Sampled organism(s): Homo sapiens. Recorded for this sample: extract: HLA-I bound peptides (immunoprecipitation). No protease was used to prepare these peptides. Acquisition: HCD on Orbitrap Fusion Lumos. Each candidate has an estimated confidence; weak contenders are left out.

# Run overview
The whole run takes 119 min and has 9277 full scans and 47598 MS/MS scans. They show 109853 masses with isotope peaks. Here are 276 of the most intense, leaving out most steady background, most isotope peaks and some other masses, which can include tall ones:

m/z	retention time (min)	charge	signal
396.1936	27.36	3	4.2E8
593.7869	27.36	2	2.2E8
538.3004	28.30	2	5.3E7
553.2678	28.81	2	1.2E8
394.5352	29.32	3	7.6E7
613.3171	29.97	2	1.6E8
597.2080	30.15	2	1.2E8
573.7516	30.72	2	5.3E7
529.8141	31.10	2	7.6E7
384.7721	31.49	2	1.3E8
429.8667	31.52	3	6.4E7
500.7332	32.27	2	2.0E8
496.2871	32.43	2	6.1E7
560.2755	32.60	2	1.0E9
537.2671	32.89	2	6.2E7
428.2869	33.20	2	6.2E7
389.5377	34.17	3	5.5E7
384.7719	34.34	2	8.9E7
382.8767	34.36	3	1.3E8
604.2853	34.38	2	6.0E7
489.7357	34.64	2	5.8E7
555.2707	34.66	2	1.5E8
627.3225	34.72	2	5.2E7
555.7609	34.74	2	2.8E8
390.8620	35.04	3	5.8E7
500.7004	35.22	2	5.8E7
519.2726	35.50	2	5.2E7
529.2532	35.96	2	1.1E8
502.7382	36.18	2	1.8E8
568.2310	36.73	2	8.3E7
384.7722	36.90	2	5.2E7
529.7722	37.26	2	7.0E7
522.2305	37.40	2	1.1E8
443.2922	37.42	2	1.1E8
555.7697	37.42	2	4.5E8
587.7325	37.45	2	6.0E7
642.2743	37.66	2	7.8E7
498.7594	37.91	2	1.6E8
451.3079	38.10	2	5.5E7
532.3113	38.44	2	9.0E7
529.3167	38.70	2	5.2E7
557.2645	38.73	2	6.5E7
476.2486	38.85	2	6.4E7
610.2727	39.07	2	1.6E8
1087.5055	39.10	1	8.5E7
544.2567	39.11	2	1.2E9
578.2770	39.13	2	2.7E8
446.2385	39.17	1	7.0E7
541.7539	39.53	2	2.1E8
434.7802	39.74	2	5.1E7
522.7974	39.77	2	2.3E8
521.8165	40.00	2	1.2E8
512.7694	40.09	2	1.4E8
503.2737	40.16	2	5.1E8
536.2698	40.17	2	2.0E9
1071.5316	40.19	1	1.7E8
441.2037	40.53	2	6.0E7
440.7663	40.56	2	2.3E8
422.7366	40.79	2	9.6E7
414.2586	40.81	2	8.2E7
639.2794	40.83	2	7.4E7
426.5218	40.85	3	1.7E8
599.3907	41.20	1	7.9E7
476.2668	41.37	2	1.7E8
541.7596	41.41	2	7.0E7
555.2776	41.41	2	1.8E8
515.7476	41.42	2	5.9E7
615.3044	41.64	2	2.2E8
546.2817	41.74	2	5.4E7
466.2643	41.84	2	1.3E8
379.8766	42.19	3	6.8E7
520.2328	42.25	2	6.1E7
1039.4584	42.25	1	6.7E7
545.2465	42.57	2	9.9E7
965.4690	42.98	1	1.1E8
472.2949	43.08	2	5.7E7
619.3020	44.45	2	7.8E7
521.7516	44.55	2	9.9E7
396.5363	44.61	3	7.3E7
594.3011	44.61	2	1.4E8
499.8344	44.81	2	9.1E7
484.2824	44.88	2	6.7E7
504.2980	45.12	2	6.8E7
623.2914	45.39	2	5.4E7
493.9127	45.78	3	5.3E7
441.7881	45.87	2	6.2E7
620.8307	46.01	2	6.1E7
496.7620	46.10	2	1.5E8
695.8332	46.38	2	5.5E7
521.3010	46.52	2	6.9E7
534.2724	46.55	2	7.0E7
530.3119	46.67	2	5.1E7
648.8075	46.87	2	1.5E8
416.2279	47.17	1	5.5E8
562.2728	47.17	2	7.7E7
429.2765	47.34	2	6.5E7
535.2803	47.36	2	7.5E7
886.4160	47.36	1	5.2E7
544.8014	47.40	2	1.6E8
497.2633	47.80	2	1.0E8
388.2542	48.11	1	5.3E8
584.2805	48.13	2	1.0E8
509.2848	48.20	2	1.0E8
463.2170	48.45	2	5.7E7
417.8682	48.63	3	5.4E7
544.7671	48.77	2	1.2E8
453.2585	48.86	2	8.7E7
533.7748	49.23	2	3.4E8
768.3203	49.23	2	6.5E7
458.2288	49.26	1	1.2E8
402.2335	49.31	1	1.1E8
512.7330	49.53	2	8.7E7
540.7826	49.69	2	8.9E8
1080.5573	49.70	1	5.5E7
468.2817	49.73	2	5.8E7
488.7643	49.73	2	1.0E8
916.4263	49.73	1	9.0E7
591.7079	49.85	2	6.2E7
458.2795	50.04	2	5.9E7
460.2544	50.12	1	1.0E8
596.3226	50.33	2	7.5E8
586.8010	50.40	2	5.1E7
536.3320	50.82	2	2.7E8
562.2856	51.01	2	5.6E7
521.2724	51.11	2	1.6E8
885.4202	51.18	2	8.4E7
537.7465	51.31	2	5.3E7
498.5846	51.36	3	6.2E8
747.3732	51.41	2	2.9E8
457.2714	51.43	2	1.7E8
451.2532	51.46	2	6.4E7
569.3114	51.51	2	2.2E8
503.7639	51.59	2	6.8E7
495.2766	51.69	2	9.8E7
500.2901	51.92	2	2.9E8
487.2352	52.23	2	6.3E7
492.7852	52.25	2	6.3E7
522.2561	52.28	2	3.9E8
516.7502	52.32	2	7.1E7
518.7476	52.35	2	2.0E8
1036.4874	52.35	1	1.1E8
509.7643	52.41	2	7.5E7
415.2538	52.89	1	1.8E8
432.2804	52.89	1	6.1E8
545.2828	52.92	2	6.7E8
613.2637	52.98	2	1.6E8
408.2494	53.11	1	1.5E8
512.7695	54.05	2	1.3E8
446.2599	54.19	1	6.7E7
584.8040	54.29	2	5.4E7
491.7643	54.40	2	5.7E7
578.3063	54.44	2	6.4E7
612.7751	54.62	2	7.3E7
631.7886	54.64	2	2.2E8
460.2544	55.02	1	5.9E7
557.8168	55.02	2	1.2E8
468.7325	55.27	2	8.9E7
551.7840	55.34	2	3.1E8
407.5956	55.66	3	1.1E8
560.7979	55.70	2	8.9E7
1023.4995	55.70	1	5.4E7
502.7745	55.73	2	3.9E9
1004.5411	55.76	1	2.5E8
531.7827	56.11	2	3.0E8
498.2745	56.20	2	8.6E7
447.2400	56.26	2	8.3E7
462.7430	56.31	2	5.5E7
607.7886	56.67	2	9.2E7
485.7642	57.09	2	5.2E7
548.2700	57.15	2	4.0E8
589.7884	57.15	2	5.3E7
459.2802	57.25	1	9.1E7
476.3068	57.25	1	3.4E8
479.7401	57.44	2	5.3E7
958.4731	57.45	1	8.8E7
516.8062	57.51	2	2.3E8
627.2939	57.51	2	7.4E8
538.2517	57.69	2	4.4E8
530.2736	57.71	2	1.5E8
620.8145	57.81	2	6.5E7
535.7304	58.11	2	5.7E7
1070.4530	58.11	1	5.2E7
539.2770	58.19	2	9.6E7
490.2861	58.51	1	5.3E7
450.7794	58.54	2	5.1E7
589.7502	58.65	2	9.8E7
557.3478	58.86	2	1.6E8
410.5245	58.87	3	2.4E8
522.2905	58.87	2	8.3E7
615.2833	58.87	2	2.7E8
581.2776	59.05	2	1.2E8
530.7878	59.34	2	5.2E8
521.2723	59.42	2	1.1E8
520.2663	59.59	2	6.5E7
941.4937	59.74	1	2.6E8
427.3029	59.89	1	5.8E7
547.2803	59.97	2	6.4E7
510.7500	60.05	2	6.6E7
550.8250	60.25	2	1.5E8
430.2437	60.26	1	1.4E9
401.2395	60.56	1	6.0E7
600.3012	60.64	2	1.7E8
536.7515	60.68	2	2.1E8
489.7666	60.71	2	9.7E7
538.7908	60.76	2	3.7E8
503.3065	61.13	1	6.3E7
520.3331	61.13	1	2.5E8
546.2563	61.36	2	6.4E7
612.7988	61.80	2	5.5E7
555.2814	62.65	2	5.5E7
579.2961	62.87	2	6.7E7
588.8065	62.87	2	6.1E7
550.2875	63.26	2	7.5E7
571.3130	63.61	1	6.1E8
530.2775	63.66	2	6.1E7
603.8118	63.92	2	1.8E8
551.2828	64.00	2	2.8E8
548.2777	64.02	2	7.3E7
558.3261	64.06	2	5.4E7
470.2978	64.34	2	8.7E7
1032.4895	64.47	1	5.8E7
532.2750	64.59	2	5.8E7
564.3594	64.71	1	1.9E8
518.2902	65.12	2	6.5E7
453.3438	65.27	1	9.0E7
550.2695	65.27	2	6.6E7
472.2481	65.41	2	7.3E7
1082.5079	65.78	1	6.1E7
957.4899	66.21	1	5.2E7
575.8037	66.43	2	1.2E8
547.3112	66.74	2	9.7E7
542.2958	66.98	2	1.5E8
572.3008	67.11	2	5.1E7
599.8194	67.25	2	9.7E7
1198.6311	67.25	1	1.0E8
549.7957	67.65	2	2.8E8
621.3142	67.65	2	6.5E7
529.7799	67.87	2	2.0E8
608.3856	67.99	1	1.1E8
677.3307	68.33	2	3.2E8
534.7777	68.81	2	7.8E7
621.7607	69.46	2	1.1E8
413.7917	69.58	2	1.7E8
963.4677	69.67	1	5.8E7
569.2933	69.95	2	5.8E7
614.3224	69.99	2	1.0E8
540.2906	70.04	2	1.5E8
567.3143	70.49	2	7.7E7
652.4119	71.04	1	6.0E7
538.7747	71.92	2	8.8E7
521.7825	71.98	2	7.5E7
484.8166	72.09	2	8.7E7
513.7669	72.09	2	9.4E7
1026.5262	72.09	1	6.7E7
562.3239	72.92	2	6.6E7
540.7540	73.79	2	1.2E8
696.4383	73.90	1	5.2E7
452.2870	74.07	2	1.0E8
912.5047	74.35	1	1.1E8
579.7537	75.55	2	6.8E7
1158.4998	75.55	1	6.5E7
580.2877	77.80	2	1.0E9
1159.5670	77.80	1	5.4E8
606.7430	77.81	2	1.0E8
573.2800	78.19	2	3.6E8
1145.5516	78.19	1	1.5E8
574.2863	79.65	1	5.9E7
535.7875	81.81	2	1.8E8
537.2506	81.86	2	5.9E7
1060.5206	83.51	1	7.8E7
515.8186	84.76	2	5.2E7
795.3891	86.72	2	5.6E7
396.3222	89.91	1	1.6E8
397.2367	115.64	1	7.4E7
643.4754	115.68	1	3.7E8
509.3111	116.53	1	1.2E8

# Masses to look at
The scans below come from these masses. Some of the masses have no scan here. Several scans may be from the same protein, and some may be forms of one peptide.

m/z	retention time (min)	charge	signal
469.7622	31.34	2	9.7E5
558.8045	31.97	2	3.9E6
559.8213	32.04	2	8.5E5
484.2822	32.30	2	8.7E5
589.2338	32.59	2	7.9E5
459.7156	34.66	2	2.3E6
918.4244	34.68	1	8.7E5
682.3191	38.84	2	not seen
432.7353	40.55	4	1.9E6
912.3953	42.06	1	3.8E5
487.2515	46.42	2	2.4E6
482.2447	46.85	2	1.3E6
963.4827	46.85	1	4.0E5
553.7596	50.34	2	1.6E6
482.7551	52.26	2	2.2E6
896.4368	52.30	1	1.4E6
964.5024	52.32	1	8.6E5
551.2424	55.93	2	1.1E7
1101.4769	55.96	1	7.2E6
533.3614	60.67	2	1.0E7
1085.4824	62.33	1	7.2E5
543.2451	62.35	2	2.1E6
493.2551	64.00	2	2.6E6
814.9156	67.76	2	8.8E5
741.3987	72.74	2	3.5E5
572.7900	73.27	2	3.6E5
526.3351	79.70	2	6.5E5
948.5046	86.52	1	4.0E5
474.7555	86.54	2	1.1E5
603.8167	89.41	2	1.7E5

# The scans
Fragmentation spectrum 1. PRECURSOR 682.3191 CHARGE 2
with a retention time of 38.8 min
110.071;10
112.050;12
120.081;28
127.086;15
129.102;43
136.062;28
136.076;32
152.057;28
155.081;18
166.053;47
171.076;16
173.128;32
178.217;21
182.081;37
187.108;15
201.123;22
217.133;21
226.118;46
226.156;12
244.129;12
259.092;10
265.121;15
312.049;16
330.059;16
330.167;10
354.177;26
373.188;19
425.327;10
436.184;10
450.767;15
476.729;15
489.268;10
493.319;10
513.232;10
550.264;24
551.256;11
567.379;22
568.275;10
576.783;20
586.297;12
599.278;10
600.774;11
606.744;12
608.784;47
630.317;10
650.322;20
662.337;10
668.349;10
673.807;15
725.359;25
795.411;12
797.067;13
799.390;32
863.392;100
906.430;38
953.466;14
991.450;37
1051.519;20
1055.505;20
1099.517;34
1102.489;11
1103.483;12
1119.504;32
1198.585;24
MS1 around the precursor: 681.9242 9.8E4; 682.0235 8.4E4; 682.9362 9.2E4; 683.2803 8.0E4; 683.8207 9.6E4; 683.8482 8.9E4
First choice: FPQQPRTEDVM(ox) (very strong)
From: Erbin (ERBIN, Q96RT1)
Annotated peaks:
mz,ion
120.08,immonium F
166.05,y1
201.12,y2-CH4SO
217.13,a2
265.12,y2
354.18,int PQQ
373.19,b3
550.26,b9++
551.26,y9-H2O++
576.78,y10-CH4SO++
599.28,int PRTED
608.78,y10++
650.32,parent-CH4SO++
673.81,parent-NH3++
799.39,y7-CH4SO
863.39,y7
991.45,y8
1055.51,y9-CH4SO
1099.52,b9
1102.49,y9-NH3
1103.48,y9-NH3 isotope
1119.50,y9
1198.59,b10

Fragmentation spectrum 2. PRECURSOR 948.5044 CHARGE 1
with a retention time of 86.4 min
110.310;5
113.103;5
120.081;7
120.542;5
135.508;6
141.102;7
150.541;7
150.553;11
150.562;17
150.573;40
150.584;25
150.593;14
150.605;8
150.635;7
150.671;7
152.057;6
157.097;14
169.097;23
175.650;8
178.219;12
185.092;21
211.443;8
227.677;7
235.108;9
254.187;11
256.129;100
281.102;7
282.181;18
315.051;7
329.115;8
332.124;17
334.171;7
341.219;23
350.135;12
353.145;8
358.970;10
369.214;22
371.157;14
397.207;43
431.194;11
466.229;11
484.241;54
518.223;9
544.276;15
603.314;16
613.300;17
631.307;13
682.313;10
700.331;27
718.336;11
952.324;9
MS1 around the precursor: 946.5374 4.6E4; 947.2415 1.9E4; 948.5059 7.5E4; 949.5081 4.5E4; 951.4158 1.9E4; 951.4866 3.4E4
First choice: PTGDLFSVL (very strong)
From: UDP-N-acetylglucosamine transporter TMEM241 (TMEM241, Q24JQ0)
Annotated peaks:
mz,ion
120.08,immonium F
256.13,b3
353.15,b4-H2O
371.16,b4
466.23,b5-H2O
484.24,b5
603.31,a6
613.30,b6-H2O
631.31,b6
700.33,b7-H2O
718.34,b7

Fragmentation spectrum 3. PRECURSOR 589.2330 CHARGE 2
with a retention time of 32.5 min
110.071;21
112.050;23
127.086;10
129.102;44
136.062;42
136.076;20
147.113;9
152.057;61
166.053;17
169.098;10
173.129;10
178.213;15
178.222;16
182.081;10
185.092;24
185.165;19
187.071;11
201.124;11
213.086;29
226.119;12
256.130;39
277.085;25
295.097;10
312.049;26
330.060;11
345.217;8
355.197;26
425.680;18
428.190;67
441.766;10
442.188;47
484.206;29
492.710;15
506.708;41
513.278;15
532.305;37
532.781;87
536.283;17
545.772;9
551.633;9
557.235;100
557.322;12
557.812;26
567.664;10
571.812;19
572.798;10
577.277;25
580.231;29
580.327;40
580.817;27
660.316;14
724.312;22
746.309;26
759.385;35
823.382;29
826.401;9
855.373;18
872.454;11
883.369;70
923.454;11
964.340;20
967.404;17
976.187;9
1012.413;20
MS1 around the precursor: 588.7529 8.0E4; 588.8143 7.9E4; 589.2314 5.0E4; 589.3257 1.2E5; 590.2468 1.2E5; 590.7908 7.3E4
First choice: (pyro)-QTDDRFHEM(ox) (very strong)
From: E3 ubiquitin-protein ligase TRAF7 (TRAF7, Q6Q0C0)
Annotated peaks:
mz,ion
110.07,immonium H
166.05,y1
185.09,a2
213.09,b2
277.09,y2-H2O
295.10,y2
425.68,y6++
442.19,b7++
506.71,b8++
557.24,parent-CH4SO++
580.23,parent-H2O++
746.31,b6
855.37,a7
883.37,b7
1012.41,b8

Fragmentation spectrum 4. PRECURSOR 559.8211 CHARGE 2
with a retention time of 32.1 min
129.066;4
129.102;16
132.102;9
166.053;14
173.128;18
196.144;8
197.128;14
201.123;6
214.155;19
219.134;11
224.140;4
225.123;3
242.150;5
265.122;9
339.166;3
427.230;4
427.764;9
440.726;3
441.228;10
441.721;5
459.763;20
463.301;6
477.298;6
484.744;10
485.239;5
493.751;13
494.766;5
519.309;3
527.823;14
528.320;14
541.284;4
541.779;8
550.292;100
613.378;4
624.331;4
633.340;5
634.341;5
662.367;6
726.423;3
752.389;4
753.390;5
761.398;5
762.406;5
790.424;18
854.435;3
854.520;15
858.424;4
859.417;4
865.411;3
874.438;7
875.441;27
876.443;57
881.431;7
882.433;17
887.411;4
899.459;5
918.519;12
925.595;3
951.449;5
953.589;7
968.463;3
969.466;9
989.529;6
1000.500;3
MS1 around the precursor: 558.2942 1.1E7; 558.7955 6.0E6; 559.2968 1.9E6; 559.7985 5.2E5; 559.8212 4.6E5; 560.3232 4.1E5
First choice: SLKQRIQVM(ox) (very strong)
From: Sodium- and chloride-dependent GABA transporter 1 (SLC6A1, P30531)
Annotated peaks:
mz,ion
166.05,y1
173.13,a2
201.12,b2
265.12,y2
427.76,b7++
459.76,y7++
477.30,b8++
527.82,parent-CH4SO++
528.32,parent-CH4SO++ isotope
613.38,b5
662.37,y5
726.42,y6-CH4SO
790.42,y6
854.52,b7
918.52,y7
925.60,a8
953.59,b8

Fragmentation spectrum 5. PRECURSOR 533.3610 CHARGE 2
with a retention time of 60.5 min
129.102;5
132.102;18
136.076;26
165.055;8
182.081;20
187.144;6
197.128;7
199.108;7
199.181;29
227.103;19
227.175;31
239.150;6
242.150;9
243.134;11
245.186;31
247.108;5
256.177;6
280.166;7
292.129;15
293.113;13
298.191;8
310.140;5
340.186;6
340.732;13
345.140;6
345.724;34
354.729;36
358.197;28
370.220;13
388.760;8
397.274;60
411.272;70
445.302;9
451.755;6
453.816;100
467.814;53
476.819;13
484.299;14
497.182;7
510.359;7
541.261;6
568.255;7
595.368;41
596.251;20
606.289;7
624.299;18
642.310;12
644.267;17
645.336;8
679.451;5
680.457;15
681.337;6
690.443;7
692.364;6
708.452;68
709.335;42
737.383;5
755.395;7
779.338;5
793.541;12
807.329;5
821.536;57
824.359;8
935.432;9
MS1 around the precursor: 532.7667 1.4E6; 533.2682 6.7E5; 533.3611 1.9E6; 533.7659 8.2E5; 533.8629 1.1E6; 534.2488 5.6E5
First choice: VRNPKILLL (strong) or VRNPKILIL (very weak)
From: Phosphatidylcholine translocator ABCB4 (ABCB4, P21439) (or a close relative)
Annotated peaks, assuming the first:
mz,ion
132.10,y1
227.18,y2-H2O
239.15,b2-NH3
245.19,y2
256.18,b2
298.19,b5++
345.72,b6-H2O++
354.73,b6++
370.22,b3
411.27,b7++
467.81,b8++
595.37,b5
680.46,a6
690.44,b6-H2O
708.45,b6
793.54,a7
821.54,b7
Probable second peptide in the scan: QTDPVTLQY, 2+, precursor 532.77. Ions: y1 182.08, y2 310.14, b3 345.14, b5 541.26, b6 642.31, b7 755.40

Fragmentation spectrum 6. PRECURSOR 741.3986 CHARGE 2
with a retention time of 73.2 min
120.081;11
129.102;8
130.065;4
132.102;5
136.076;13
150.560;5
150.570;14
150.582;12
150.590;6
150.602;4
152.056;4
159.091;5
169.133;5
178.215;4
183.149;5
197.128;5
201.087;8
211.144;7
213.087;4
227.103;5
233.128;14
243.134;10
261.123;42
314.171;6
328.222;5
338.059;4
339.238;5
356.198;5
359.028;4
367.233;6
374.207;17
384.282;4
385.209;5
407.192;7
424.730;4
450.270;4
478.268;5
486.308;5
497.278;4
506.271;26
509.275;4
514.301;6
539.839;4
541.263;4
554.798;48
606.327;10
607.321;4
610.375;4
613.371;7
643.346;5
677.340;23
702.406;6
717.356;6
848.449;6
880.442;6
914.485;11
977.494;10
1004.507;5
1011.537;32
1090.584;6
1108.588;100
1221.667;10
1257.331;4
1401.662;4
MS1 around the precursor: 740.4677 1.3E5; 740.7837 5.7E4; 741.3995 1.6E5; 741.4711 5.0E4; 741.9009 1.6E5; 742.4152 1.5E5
First choice: YPIPPPDAKELEL (very strong)
From: Dual specificity mitogen-activated protein kinase kinase 1 (MAP2K1, Q02750)
Annotated peaks:
mz,ion
132.10,y1
136.08,immonium Y
183.15,int PI-CO
211.14,int PI
213.09,int PD
233.13,a2
243.13,y2-H2O
261.12,b2
356.20,b3-H2O
374.21,b3
407.19,int PPPD
506.27,y9++
509.28,int PPDAK
541.26,int PDAKE
554.80,b10++
606.33,int PPPDAK
702.41,y6
914.49,y8
1011.54,y9
1090.58,y10-H2O
1108.59,b10
1221.67,b11

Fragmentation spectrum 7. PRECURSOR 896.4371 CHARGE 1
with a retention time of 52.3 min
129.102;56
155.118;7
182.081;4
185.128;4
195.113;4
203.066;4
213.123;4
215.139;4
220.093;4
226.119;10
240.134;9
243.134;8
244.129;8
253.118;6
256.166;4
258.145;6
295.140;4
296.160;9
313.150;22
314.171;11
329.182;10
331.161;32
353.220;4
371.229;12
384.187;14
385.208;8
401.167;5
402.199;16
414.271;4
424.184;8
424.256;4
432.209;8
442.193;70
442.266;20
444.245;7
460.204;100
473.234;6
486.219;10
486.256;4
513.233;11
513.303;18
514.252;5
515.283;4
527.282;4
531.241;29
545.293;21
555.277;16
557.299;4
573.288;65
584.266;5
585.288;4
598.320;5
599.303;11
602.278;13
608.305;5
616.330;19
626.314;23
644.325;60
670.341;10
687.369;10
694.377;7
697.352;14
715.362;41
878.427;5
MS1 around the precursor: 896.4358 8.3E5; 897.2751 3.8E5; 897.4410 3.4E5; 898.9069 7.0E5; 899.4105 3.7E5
First choice: SDKELAAY (strong)
From: Phosphatidylcholine translocator ABCB4 (ABCB4, P21439)
Annotated peaks:
mz,ion
182.08,y1
185.13,int LA
203.07,b2
215.14,int EL-CO
240.13,int KE-H2O
243.13,int EL
244.13,int DK
253.12,y2
256.17,int LAA
258.15,int KE
296.16,int ELA-H2O
314.17,int ELA
331.16,b3
353.22,int KEL-H2O
371.23,int KEL
385.21,int ELAA
432.21,a4
442.19,b4-H2O
442.27,int KELA
460.20,b4
486.26,int DKEL
545.29,a5
555.28,b5-H2O
573.29,b5
616.33,a6
626.31,b6-H2O
644.33,b6
687.37,a7
694.38,y6
697.35,b7-H2O
715.36,b7
878.43,parent-H2O

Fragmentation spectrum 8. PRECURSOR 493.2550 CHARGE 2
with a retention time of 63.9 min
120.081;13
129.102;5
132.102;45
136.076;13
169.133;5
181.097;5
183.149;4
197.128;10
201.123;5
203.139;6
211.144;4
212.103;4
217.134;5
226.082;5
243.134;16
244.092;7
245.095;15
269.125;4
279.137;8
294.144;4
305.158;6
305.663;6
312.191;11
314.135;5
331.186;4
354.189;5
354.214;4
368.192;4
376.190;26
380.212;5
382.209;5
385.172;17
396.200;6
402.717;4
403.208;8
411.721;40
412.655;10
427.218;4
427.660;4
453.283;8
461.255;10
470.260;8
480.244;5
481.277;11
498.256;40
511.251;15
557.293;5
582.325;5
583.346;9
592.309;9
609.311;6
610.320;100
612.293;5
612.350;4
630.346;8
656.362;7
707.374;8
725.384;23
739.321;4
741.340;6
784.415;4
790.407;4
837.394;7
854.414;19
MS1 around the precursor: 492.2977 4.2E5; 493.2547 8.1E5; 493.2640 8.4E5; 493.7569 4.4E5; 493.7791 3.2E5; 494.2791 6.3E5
First choice: VPNGIEPM(ox)L (very strong)
From: Cullin-5 (CUL5, Q93034)
Annotated peaks:
mz,ion
132.10,y1
169.13,a2
197.13,b2
269.13,int PNG
279.14,y2
294.14,b3-NH3
312.19,y3-CH4SO
368.19,b4
376.19,y3
382.21,int PNGI
453.28,a5
461.26,parent-CH4SO++
481.28,b5
511.25,int PNGIE
582.33,a6
592.31,b6-H2O
610.32,b6
707.37,b7
725.38,y7-CH4SO
790.41,b8-CH4SO
854.41,b8

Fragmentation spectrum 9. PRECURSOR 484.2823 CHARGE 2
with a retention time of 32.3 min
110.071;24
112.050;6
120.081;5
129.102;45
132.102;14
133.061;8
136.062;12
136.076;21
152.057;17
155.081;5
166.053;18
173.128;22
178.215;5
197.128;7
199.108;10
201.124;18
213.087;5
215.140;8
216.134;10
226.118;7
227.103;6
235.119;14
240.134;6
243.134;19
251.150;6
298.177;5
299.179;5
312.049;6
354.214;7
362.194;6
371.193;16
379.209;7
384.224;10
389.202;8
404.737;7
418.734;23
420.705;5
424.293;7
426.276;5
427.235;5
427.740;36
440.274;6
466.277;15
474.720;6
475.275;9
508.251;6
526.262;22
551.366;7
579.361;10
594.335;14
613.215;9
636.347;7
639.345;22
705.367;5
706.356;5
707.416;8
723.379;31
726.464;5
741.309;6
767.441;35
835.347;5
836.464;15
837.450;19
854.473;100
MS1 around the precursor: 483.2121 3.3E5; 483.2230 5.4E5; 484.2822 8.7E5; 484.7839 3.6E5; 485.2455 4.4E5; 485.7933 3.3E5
First choice: ISKLHQEL (very strong)
From: Glycogen debranching enzyme (AGL, P35573)
Annotated peaks:
mz,ion
110.07,immonium H
132.10,y1
173.13,a2
201.12,b2
216.13,int SK
243.13,y2-H2O
251.15,int LH
354.21,b6++
371.19,y3-H2O
379.21,int LHQ
384.22,y6++
389.20,y3
418.73,b7++
424.29,b4-H2O
427.74,y7++
466.28,int SKLH
475.28,parent-H2O++
508.25,y4-H2O
526.26,y4
551.37,a5
579.36,b5
639.35,y5
707.42,b6
767.44,y6
836.46,b7
837.45,y7-NH3
854.47,y7

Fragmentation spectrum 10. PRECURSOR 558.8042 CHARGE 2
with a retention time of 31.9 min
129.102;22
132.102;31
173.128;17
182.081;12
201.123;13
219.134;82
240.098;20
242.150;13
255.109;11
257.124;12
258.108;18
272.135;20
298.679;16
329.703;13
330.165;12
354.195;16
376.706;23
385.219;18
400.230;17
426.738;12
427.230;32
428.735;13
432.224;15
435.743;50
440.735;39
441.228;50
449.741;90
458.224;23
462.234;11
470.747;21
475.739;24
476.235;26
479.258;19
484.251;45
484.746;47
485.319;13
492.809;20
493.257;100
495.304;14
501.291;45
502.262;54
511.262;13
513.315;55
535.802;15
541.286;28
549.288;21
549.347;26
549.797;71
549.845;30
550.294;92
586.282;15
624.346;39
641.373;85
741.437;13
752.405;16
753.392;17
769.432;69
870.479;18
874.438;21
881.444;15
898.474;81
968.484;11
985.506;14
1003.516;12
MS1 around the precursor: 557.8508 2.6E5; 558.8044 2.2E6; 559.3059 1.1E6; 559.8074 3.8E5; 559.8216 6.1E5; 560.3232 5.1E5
First choice: DRKIQQESL (very strong)
From: Transport and Golgi organization protein 1 homolog (MIA3, Q5JRA6)
Annotated peaks:
mz,ion
132.10,y1
201.12,y2-H2O
219.13,y2
240.10,int QE-H2O
242.15,int IQ
255.11,b2-NH3
257.12,int QQ
258.11,int QE
272.14,b2
330.17,y3-H2O
376.71,b6-NH3++
385.22,b6++
400.23,b3
440.74,b7-H2O++
441.23,b7-NH3++
449.74,b7++
458.22,y4-H2O
476.24,y4
484.25,b8-H2O++
484.75,b8-NH3++
485.32,a4
493.26,b8++
495.30,b4-H2O
501.29,y8++
513.32,b4
549.80,parent-H2O++
550.29,parent-NH3++
586.28,y5-H2O
624.35,b5-NH3
641.37,b5
741.44,a6
752.41,b6-NH3
769.43,b6
870.48,a7
881.44,b7-NH3
898.47,b7
968.48,b8-NH3
985.51,b8

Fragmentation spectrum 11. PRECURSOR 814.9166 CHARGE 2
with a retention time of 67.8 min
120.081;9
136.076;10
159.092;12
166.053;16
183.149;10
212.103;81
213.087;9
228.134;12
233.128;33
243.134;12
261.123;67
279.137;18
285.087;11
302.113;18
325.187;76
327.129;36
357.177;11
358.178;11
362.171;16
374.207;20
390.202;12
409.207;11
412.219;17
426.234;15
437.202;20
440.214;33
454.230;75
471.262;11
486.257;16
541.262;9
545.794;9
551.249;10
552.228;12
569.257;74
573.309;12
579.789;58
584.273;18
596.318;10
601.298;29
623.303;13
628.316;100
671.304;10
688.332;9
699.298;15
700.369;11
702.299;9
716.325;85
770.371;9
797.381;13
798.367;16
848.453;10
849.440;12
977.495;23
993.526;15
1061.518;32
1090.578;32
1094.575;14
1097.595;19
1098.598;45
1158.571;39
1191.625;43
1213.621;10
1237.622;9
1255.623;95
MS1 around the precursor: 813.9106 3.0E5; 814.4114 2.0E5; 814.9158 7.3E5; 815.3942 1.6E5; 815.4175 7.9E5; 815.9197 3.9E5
Compared with scan 6, the neutral mass is about 147.04 Da heavier. Shared peaks include scan 6's b2 and b3. Shifted by that mass, divided by the ion's charge: that scan's y1 to 279.14 (y2 here), y6 to 849.44 (y7 here), y8 to 1061.52 (y9 here), y9 to 1158.57 (y10 here), y9++ to 579.79 (y10++ here).
First choice: YPIPPPDAKELELM(ox) (very strong)
From: Dual specificity mitogen-activated protein kinase kinase 1 (MAP2K1, Q02750)
Annotated peaks:
mz,ion
136.08,immonium Y
166.05,y1
233.13,a2
261.12,b2
279.14,y2
374.21,b3
412.22,int PDAK
471.26,b4
541.26,int PDAKE
579.79,y10++
596.32,y11-CH4SO++
628.32,y11++
849.44,y7
1061.52,y9
1094.58,y10-CH4SO
1158.57,y10
1191.63,y11-CH4SO
1237.62,y11-H2O
1255.62,y11

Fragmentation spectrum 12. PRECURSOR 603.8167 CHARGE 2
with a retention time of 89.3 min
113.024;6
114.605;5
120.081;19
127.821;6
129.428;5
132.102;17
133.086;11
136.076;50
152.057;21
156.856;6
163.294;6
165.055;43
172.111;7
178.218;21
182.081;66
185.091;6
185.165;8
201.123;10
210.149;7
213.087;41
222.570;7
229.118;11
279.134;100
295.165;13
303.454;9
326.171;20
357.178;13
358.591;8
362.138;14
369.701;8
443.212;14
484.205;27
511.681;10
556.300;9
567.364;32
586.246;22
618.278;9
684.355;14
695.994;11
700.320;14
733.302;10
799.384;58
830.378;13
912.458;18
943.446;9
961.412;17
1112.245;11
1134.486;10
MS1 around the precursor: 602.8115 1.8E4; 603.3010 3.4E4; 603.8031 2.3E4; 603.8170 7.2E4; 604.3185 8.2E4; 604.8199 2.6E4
First choice: VLDDIQDLIY (very strong)
From: Transport and Golgi organization protein 1 homolog (MIA3, Q5JRA6)
Annotated peaks:
mz,ion
136.08,immonium Y
182.08,y1
185.17,a2
295.17,y2
357.18,int DIQ
443.21,b4
556.30,b5
684.36,b6
799.38,b7
912.46,b8

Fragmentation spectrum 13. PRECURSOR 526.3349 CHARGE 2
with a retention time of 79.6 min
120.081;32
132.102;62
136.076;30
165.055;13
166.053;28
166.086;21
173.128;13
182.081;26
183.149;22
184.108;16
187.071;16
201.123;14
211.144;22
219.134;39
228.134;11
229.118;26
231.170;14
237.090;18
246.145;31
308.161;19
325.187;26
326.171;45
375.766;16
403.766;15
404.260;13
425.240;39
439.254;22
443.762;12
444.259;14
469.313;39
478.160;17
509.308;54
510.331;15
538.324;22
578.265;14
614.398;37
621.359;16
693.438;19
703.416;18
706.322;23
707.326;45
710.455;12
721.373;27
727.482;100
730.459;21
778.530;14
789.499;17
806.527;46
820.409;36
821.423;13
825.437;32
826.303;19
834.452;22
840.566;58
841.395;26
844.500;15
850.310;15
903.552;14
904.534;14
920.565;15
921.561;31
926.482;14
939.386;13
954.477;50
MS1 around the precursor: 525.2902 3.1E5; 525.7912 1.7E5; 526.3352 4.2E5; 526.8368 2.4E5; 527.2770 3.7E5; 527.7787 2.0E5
First choice: NPLLRVINL (very strong)
From: Ran GTPase-activating protein 1 (RANGAP1, P46060)
Annotated peaks:
mz,ion
132.10,y1
184.11,a2
228.13,y2-H2O
229.12,y2-NH3
246.15,y2
308.16,b3-NH3
325.19,b3
403.77,b7++
469.31,y8++
614.40,y5
693.44,b6
710.46,y6-NH3
727.48,y6
778.53,a7
789.50,b7-NH3
806.53,b7
840.57,y7
920.57,b8

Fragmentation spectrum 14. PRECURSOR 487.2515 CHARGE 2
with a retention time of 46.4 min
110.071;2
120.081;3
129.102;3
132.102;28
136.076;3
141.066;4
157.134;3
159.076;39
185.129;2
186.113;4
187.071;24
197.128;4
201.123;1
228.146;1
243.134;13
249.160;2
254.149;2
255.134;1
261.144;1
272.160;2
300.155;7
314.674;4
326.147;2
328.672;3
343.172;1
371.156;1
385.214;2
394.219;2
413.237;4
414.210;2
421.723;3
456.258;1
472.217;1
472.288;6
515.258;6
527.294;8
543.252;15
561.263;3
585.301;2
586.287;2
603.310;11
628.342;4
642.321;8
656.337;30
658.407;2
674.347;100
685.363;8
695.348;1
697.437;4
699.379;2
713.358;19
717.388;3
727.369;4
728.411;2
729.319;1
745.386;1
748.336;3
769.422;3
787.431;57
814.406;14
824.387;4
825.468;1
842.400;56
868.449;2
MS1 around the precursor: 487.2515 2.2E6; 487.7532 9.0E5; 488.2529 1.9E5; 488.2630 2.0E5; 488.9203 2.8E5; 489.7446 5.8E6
First choice: DAIARDAEL (very strong)
From: Chromodomain-helicase-DNA-binding protein 1 (CHD1, O14646)
Annotated peaks:
mz,ion
132.10,y1
157.13,int AI-CO
159.08,a2
185.13,int AI
187.07,b2
228.15,int AR
243.13,y2-H2O
261.14,y2
272.16,a3
300.16,b3
328.67,y6-H2O++
343.17,int ARD
385.21,y7-H2O++
394.22,y7++
414.21,int ARDA
456.26,int IARD
472.22,int RDAE
527.29,b5
585.30,y5-H2O
586.29,y5-NH3
603.31,y5
642.32,b6
656.34,y6-H2O
674.35,y6
685.36,a7
695.35,b7-H2O
713.36,b7
769.42,y7-H2O
787.43,y7
814.41,a8
824.39,b8-H2O
842.40,b8

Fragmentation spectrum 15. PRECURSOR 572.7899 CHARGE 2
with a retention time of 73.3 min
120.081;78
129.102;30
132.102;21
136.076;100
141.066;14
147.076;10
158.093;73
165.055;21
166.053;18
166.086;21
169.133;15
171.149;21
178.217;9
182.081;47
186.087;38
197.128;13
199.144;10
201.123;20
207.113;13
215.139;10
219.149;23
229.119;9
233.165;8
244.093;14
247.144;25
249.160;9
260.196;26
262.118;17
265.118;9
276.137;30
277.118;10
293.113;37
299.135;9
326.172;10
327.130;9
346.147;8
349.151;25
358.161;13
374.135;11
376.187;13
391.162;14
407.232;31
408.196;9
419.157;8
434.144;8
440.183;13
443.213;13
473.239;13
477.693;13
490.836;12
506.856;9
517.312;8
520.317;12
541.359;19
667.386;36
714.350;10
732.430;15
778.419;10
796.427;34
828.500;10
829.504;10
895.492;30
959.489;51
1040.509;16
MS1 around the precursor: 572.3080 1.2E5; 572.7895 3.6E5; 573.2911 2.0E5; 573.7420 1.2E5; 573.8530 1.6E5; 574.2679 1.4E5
First choice: NAYEFIM(ox)KL (very strong)
From: Phosphatidylcholine translocator ABCB4 (ABCB4, P21439)
Annotated peaks:
mz,ion
120.08,immonium F
132.10,y1
136.08,immonium Y
158.09,a2
186.09,b2
260.20,y2
265.12,int YE-CO
276.14,int M(ox)K
277.12,int EF
293.11,int YE
349.15,b3
407.23,y3
408.20,int FIM(ox)
440.18,int YEF
520.32,y4
667.39,y5
732.43,y6-CH4SO
778.42,y6-H2O
796.43,y6
895.49,y7-CH4SO
959.49,y7

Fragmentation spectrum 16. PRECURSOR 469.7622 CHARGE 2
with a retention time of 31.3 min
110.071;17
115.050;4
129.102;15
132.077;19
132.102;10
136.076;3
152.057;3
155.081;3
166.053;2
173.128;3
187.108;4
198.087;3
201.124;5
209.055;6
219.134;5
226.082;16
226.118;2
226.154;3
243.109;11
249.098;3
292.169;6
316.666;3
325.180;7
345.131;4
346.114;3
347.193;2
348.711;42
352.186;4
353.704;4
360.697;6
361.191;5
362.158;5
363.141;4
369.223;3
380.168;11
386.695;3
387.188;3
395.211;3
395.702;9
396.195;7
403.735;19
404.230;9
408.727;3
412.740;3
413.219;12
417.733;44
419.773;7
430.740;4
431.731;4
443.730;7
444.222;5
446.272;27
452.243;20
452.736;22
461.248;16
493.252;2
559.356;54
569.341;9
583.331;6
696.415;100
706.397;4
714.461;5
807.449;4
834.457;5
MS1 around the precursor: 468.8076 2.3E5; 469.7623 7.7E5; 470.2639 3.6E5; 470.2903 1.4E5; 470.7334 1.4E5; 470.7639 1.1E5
First choice: NQHLRASL (very strong)
From: Hydroxyproline dehydrogenase (PRODH2, Q9UF12)
Annotated peaks:
mz,ion
110.07,immonium H
132.10,y1
201.12,y2-H2O
219.13,y2
226.08,b2-NH3
243.11,b2
316.67,b5-NH3++
325.18,b5++
348.71,y6++
352.19,b6-NH3++
360.70,b6++
362.16,b3-H2O
363.14,b3-NH3
380.17,b3
395.21,b7-H2O++
395.70,b7-NH3++
403.74,y7-H2O++
404.23,y7-NH3++
412.74,y7++
446.27,y4
461.25,parent-NH3++
493.25,b4
559.36,y5
696.42,y6
807.45,y7-NH3

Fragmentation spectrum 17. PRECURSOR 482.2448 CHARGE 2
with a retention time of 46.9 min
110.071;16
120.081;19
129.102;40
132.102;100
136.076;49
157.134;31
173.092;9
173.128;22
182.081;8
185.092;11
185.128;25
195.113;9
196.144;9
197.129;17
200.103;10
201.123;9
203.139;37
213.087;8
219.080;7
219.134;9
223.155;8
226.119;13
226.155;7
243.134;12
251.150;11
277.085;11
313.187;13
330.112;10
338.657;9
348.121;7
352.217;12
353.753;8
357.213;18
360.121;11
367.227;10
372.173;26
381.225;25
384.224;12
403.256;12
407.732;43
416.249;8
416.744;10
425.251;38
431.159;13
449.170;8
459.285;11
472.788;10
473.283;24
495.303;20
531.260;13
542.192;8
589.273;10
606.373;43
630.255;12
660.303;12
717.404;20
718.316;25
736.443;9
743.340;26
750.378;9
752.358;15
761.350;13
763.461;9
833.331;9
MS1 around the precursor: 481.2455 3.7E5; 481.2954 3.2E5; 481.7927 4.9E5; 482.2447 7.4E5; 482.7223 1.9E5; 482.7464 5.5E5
First choice: LAQAM(ox)ETAL (very strong)
From: E3 ubiquitin-protein ligase Praja-1 (PJA1, Q8NG27) (or a close relative)
Annotated peaks:
mz,ion
132.10,y1
157.13,a2
185.13,b2
203.14,y2
313.19,b3
330.11,int AM(ox)E-H2O
348.12,int AM(ox)E
384.22,b4
449.17,int AM(ox)ET
531.26,b5
660.30,b6
743.34,b7-H2O
761.35,b7

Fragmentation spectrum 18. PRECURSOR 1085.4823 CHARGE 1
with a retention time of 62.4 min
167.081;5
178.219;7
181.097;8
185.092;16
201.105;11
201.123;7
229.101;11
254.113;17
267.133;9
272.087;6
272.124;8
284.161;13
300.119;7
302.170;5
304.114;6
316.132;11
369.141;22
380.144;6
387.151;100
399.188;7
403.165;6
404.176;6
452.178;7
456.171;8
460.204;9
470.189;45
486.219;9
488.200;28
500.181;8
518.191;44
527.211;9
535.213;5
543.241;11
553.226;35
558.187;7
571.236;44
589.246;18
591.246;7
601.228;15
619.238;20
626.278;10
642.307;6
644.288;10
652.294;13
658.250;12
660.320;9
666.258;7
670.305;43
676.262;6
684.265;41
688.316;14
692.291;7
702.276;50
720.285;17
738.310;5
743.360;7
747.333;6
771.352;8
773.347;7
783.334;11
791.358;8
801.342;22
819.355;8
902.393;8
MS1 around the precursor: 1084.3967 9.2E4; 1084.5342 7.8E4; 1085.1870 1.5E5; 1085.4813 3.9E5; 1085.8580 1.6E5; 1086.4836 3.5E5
First choice: MPSSDTTVTF (very strong)
From: Mitogen-activated protein kinase kinase kinase 1 (MAP3K1, Q13233)
Annotated peaks:
mz,ion
201.11,a2
229.10,b2
254.11,int PSS-H2O
267.13,y2
272.12,int PSS
284.16,int TTV-H2O
302.17,int TTV
304.11,int SDT
316.13,b3
387.15,int PSSD
403.17,b4
488.20,int PSSDT
500.18,b5-H2O
518.19,b5
589.25,int PSSDTT
591.25,a6
601.23,b6-H2O
619.24,b6
692.29,a7
702.28,b7-H2O
720.29,b7
791.36,a8
801.34,b8-H2O
819.36,b8
902.39,b9-H2O

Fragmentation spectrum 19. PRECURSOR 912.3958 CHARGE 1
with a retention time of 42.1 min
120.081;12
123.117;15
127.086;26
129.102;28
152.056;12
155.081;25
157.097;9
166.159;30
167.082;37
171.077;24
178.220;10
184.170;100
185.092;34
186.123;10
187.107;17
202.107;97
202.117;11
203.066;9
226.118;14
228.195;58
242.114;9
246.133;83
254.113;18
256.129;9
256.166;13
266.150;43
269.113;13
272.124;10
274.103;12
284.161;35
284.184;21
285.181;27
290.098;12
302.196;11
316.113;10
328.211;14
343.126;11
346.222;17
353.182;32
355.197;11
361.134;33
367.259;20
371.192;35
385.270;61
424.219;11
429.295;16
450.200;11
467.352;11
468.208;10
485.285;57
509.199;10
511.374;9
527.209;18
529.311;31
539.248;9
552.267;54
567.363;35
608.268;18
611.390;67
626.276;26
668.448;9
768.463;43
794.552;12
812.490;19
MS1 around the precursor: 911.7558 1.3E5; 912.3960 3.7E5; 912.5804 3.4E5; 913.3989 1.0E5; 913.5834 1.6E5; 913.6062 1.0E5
First choice: ASDSPSVSY (strong)
From: Patched domain-containing protein 4 (PTCHD4, Q6ZW05)
Annotated peaks:
mz,ion
269.11,y2
274.10,b3
343.13,b4-H2O
361.13,b4
527.21,b6-H2O
552.27,y5
626.28,b7-H2O

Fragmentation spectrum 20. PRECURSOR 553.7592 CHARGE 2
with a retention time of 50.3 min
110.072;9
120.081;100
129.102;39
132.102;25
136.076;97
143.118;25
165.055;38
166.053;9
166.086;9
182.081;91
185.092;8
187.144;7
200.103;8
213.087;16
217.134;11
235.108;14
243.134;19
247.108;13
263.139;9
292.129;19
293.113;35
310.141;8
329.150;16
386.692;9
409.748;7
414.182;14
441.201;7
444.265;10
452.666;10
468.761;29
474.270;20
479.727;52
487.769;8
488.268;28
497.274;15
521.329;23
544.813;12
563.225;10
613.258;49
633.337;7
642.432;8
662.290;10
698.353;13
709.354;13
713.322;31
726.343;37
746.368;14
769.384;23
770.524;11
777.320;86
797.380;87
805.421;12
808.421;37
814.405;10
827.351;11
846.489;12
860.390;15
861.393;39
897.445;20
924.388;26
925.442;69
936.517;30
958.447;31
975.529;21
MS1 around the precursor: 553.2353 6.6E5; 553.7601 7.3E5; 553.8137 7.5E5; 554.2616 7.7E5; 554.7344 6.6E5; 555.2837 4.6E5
First choice: (pyro)-QTDERLAQY (very strong)
From: WD repeat and FYVE domain-containing protein 3 (WDFY3, Q8IZQ1)
Annotated peaks:
mz,ion
136.08,immonium Y
182.08,y1
185.09,a2
213.09,b2
292.13,y2-H2O
293.11,y2-NH3
310.14,y2
613.26,b5
633.34,y5-NH3
698.35,a6
726.34,b6
769.38,a7
797.38,b7
897.45,a8
925.44,b8

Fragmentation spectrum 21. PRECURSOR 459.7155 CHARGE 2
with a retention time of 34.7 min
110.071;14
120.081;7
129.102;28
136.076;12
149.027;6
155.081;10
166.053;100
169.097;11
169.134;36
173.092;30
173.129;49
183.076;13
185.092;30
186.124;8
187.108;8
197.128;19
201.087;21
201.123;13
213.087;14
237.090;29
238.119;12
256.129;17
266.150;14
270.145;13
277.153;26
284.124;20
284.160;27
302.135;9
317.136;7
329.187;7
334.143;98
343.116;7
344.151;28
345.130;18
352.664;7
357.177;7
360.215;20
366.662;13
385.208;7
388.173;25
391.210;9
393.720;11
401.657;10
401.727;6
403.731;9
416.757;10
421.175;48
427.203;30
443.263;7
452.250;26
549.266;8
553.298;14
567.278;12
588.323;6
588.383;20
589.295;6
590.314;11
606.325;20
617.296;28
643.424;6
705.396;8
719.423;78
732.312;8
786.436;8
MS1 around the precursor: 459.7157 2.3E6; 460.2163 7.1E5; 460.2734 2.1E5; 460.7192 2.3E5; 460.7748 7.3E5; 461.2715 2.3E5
First choice: EATPVSPAM(ox) (very strong)
From: Inter-alpha-trypsin inhibitor heavy chain H3 (ITIH3, Q06033)
Annotated peaks:
mz,ion
166.05,y1
173.09,a2
183.08,b2-H2O
201.09,b2
237.09,y2
238.12,int SPA-H2O
256.13,int SPA
266.15,int PVS-H2O
270.15,y3-CH4SO
284.12,b3-H2O
284.16,int PVS
302.14,b3
334.14,y3
357.18,y4-CH4SO
385.21,int TPVS
421.18,y4
452.25,int PVSPA
553.30,y6-CH4SO
567.28,b6-H2O
617.30,y6

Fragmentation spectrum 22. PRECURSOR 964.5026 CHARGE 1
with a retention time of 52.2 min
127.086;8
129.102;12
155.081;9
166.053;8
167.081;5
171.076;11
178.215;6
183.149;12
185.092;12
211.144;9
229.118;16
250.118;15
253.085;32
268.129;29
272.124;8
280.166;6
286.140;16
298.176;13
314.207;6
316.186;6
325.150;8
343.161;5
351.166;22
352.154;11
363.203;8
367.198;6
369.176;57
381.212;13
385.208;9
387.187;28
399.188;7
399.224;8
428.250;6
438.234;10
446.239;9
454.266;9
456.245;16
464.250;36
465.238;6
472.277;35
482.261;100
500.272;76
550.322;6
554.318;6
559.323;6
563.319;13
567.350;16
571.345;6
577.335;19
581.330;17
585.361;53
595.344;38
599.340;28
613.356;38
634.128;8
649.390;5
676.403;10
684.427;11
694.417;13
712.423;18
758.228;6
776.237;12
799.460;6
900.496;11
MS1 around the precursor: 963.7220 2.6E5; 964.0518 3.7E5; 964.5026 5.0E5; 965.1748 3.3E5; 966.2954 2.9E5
First choice: LPSTTIVSM(ox) (very strong)
From: Glycogen debranching enzyme (AGL, P35573)
Annotated peaks:
mz,ion
166.05,y1
183.15,a2
211.14,b2
253.09,y2
268.13,int PST-H2O
286.14,int PST
298.18,b3
314.21,int TIV
316.19,int TTI
352.15,y3
381.21,b4-H2O
387.19,int PSTT
399.22,b4
465.24,y4
472.28,a5
482.26,b5-H2O
500.27,b5
585.36,a6
595.34,b6-H2O
599.34,int PSTTIV
613.36,b6
684.43,a7
694.42,b7-H2O
712.42,b7
799.46,b8

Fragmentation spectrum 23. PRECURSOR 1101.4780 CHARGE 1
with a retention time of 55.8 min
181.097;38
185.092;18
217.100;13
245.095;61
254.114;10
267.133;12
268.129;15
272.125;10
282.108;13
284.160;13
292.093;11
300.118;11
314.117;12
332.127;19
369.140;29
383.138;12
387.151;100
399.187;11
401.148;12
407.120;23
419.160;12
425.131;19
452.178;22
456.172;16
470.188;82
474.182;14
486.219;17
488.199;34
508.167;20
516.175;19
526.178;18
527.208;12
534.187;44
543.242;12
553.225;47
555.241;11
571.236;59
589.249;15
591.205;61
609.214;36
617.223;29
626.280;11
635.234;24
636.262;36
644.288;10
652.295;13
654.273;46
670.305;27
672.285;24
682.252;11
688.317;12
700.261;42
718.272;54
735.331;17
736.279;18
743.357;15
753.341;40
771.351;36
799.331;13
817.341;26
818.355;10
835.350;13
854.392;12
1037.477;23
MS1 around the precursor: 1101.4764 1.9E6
Compared with scan 18, this peptide measures about 16.00 Da heavier. Shared peaks include that scan's y2. Moved by the same mass: scan 18's b2 to 245.10, b3 to 332.13, b4 to 419.16, b5 to 534.19, b6 to 635.23.
First choice: M(ox)PSSDTTVTF (very strong)
From: Mitogen-activated protein kinase kinase kinase 1 (MAP3K1, Q13233)
Annotated peaks:
mz,ion
181.10,b2-CH4SO
217.10,a2
245.10,b2
254.11,int PSS-H2O
267.13,y2
268.13,b3-CH4SO
272.13,int PSS
332.13,b3
387.15,int PSSD
419.16,b4
470.19,b5-CH4SO
488.20,int PSSDT
516.18,b5-H2O
534.19,b5
571.24,b6-CH4SO
589.25,int PSSDTT
617.22,b6-H2O
635.23,b6
672.29,b7-CH4SO
718.27,b7-H2O
736.28,b7
771.35,b8-CH4SO
817.34,b8-H2O
835.35,b8
1037.48,parent-CH4SO

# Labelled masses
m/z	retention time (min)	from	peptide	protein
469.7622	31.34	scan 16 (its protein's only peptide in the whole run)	NQHLRASL	PRODH2 (rests on one peptide)
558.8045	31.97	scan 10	DRKIQQESL	MIA3
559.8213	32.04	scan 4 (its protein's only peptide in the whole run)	SLKQRIQVM(ox)	SLC6A1 (rests on one peptide)
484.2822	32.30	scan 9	ISKLHQEL	AGL
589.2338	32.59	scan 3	(pyro)-QTDDRFHEM(ox)	TRAF7
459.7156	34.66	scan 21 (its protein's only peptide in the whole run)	EATPVSPAM(ox)	ITIH3 (rests on one peptide)
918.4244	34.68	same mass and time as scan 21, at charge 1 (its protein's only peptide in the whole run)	EATPVSPAM(ox)	ITIH3 (rests on one peptide)
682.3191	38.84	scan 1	FPQQPRTEDVM(ox)	ERBIN
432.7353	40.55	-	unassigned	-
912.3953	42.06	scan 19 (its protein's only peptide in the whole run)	ASDSPSVSY	PTCHD4 (rests on one peptide)
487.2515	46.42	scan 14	DAIARDAEL	CHD1
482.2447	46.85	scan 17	LAQAM(ox)ETAL	PJA1 (or a close relative)
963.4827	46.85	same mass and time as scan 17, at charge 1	LAQAM(ox)ETAL	PJA1 (or a close relative)
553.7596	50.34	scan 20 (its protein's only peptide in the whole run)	(pyro)-QTDERLAQY	WDFY3 (rests on one peptide)
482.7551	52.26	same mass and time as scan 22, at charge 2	LPSTTIVSM(ox)	AGL
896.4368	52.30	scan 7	SDKELAAY	ABCB4
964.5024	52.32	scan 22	LPSTTIVSM(ox)	AGL
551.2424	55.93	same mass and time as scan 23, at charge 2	M(ox)PSSDTTVTF	MAP3K1
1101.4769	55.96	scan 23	M(ox)PSSDTTVTF	MAP3K1
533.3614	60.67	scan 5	VRNPKILLL	ABCB4 (or a close relative)
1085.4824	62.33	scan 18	MPSSDTTVTF	MAP3K1
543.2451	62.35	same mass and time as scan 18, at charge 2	MPSSDTTVTF	MAP3K1
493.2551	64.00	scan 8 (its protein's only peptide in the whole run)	VPNGIEPM(ox)L	CUL5 (rests on one peptide)
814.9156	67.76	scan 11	YPIPPPDAKELELM(ox)	MAP2K1
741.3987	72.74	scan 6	YPIPPPDAKELEL	MAP2K1
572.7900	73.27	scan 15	NAYEFIM(ox)KL	ABCB4
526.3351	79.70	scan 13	NPLLRVINL	RANGAP1
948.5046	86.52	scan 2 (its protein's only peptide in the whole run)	PTGDLFSVL	TMEM241 (rests on one peptide)
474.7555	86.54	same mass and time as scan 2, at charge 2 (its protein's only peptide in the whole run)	PTGDLFSVL	TMEM241 (rests on one peptide)
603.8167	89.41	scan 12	VLDDIQDLIY	MIA3

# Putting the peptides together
- Scans 5, 7 and 15: 3 peptides of Phosphatidylcholine translocator ABCB4 (ABCB4, P21439). These scans cover residues 242-249, 510-518 and 548-556 of its 1286 residues. 1 of the peptides could also come from a close relative.
- Scans 6 and 11: 2 peptides of Dual specificity mitogen-activated protein kinase kinase 1 (MAP2K1, Q02750). These scans cover residues 261-274 of its 393 residues.
- Scans 9 and 22: 2 peptides of Glycogen debranching enzyme (AGL, P35573). These scans cover residues 641-649 and 705-712 of its 1532 residues.
- Scans 10 and 12: 2 peptides of Transport and Golgi organization protein 1 homolog (MIA3, Q5JRA6). These scans cover residues 569-577 and 1017-1026 of its 1907 residues.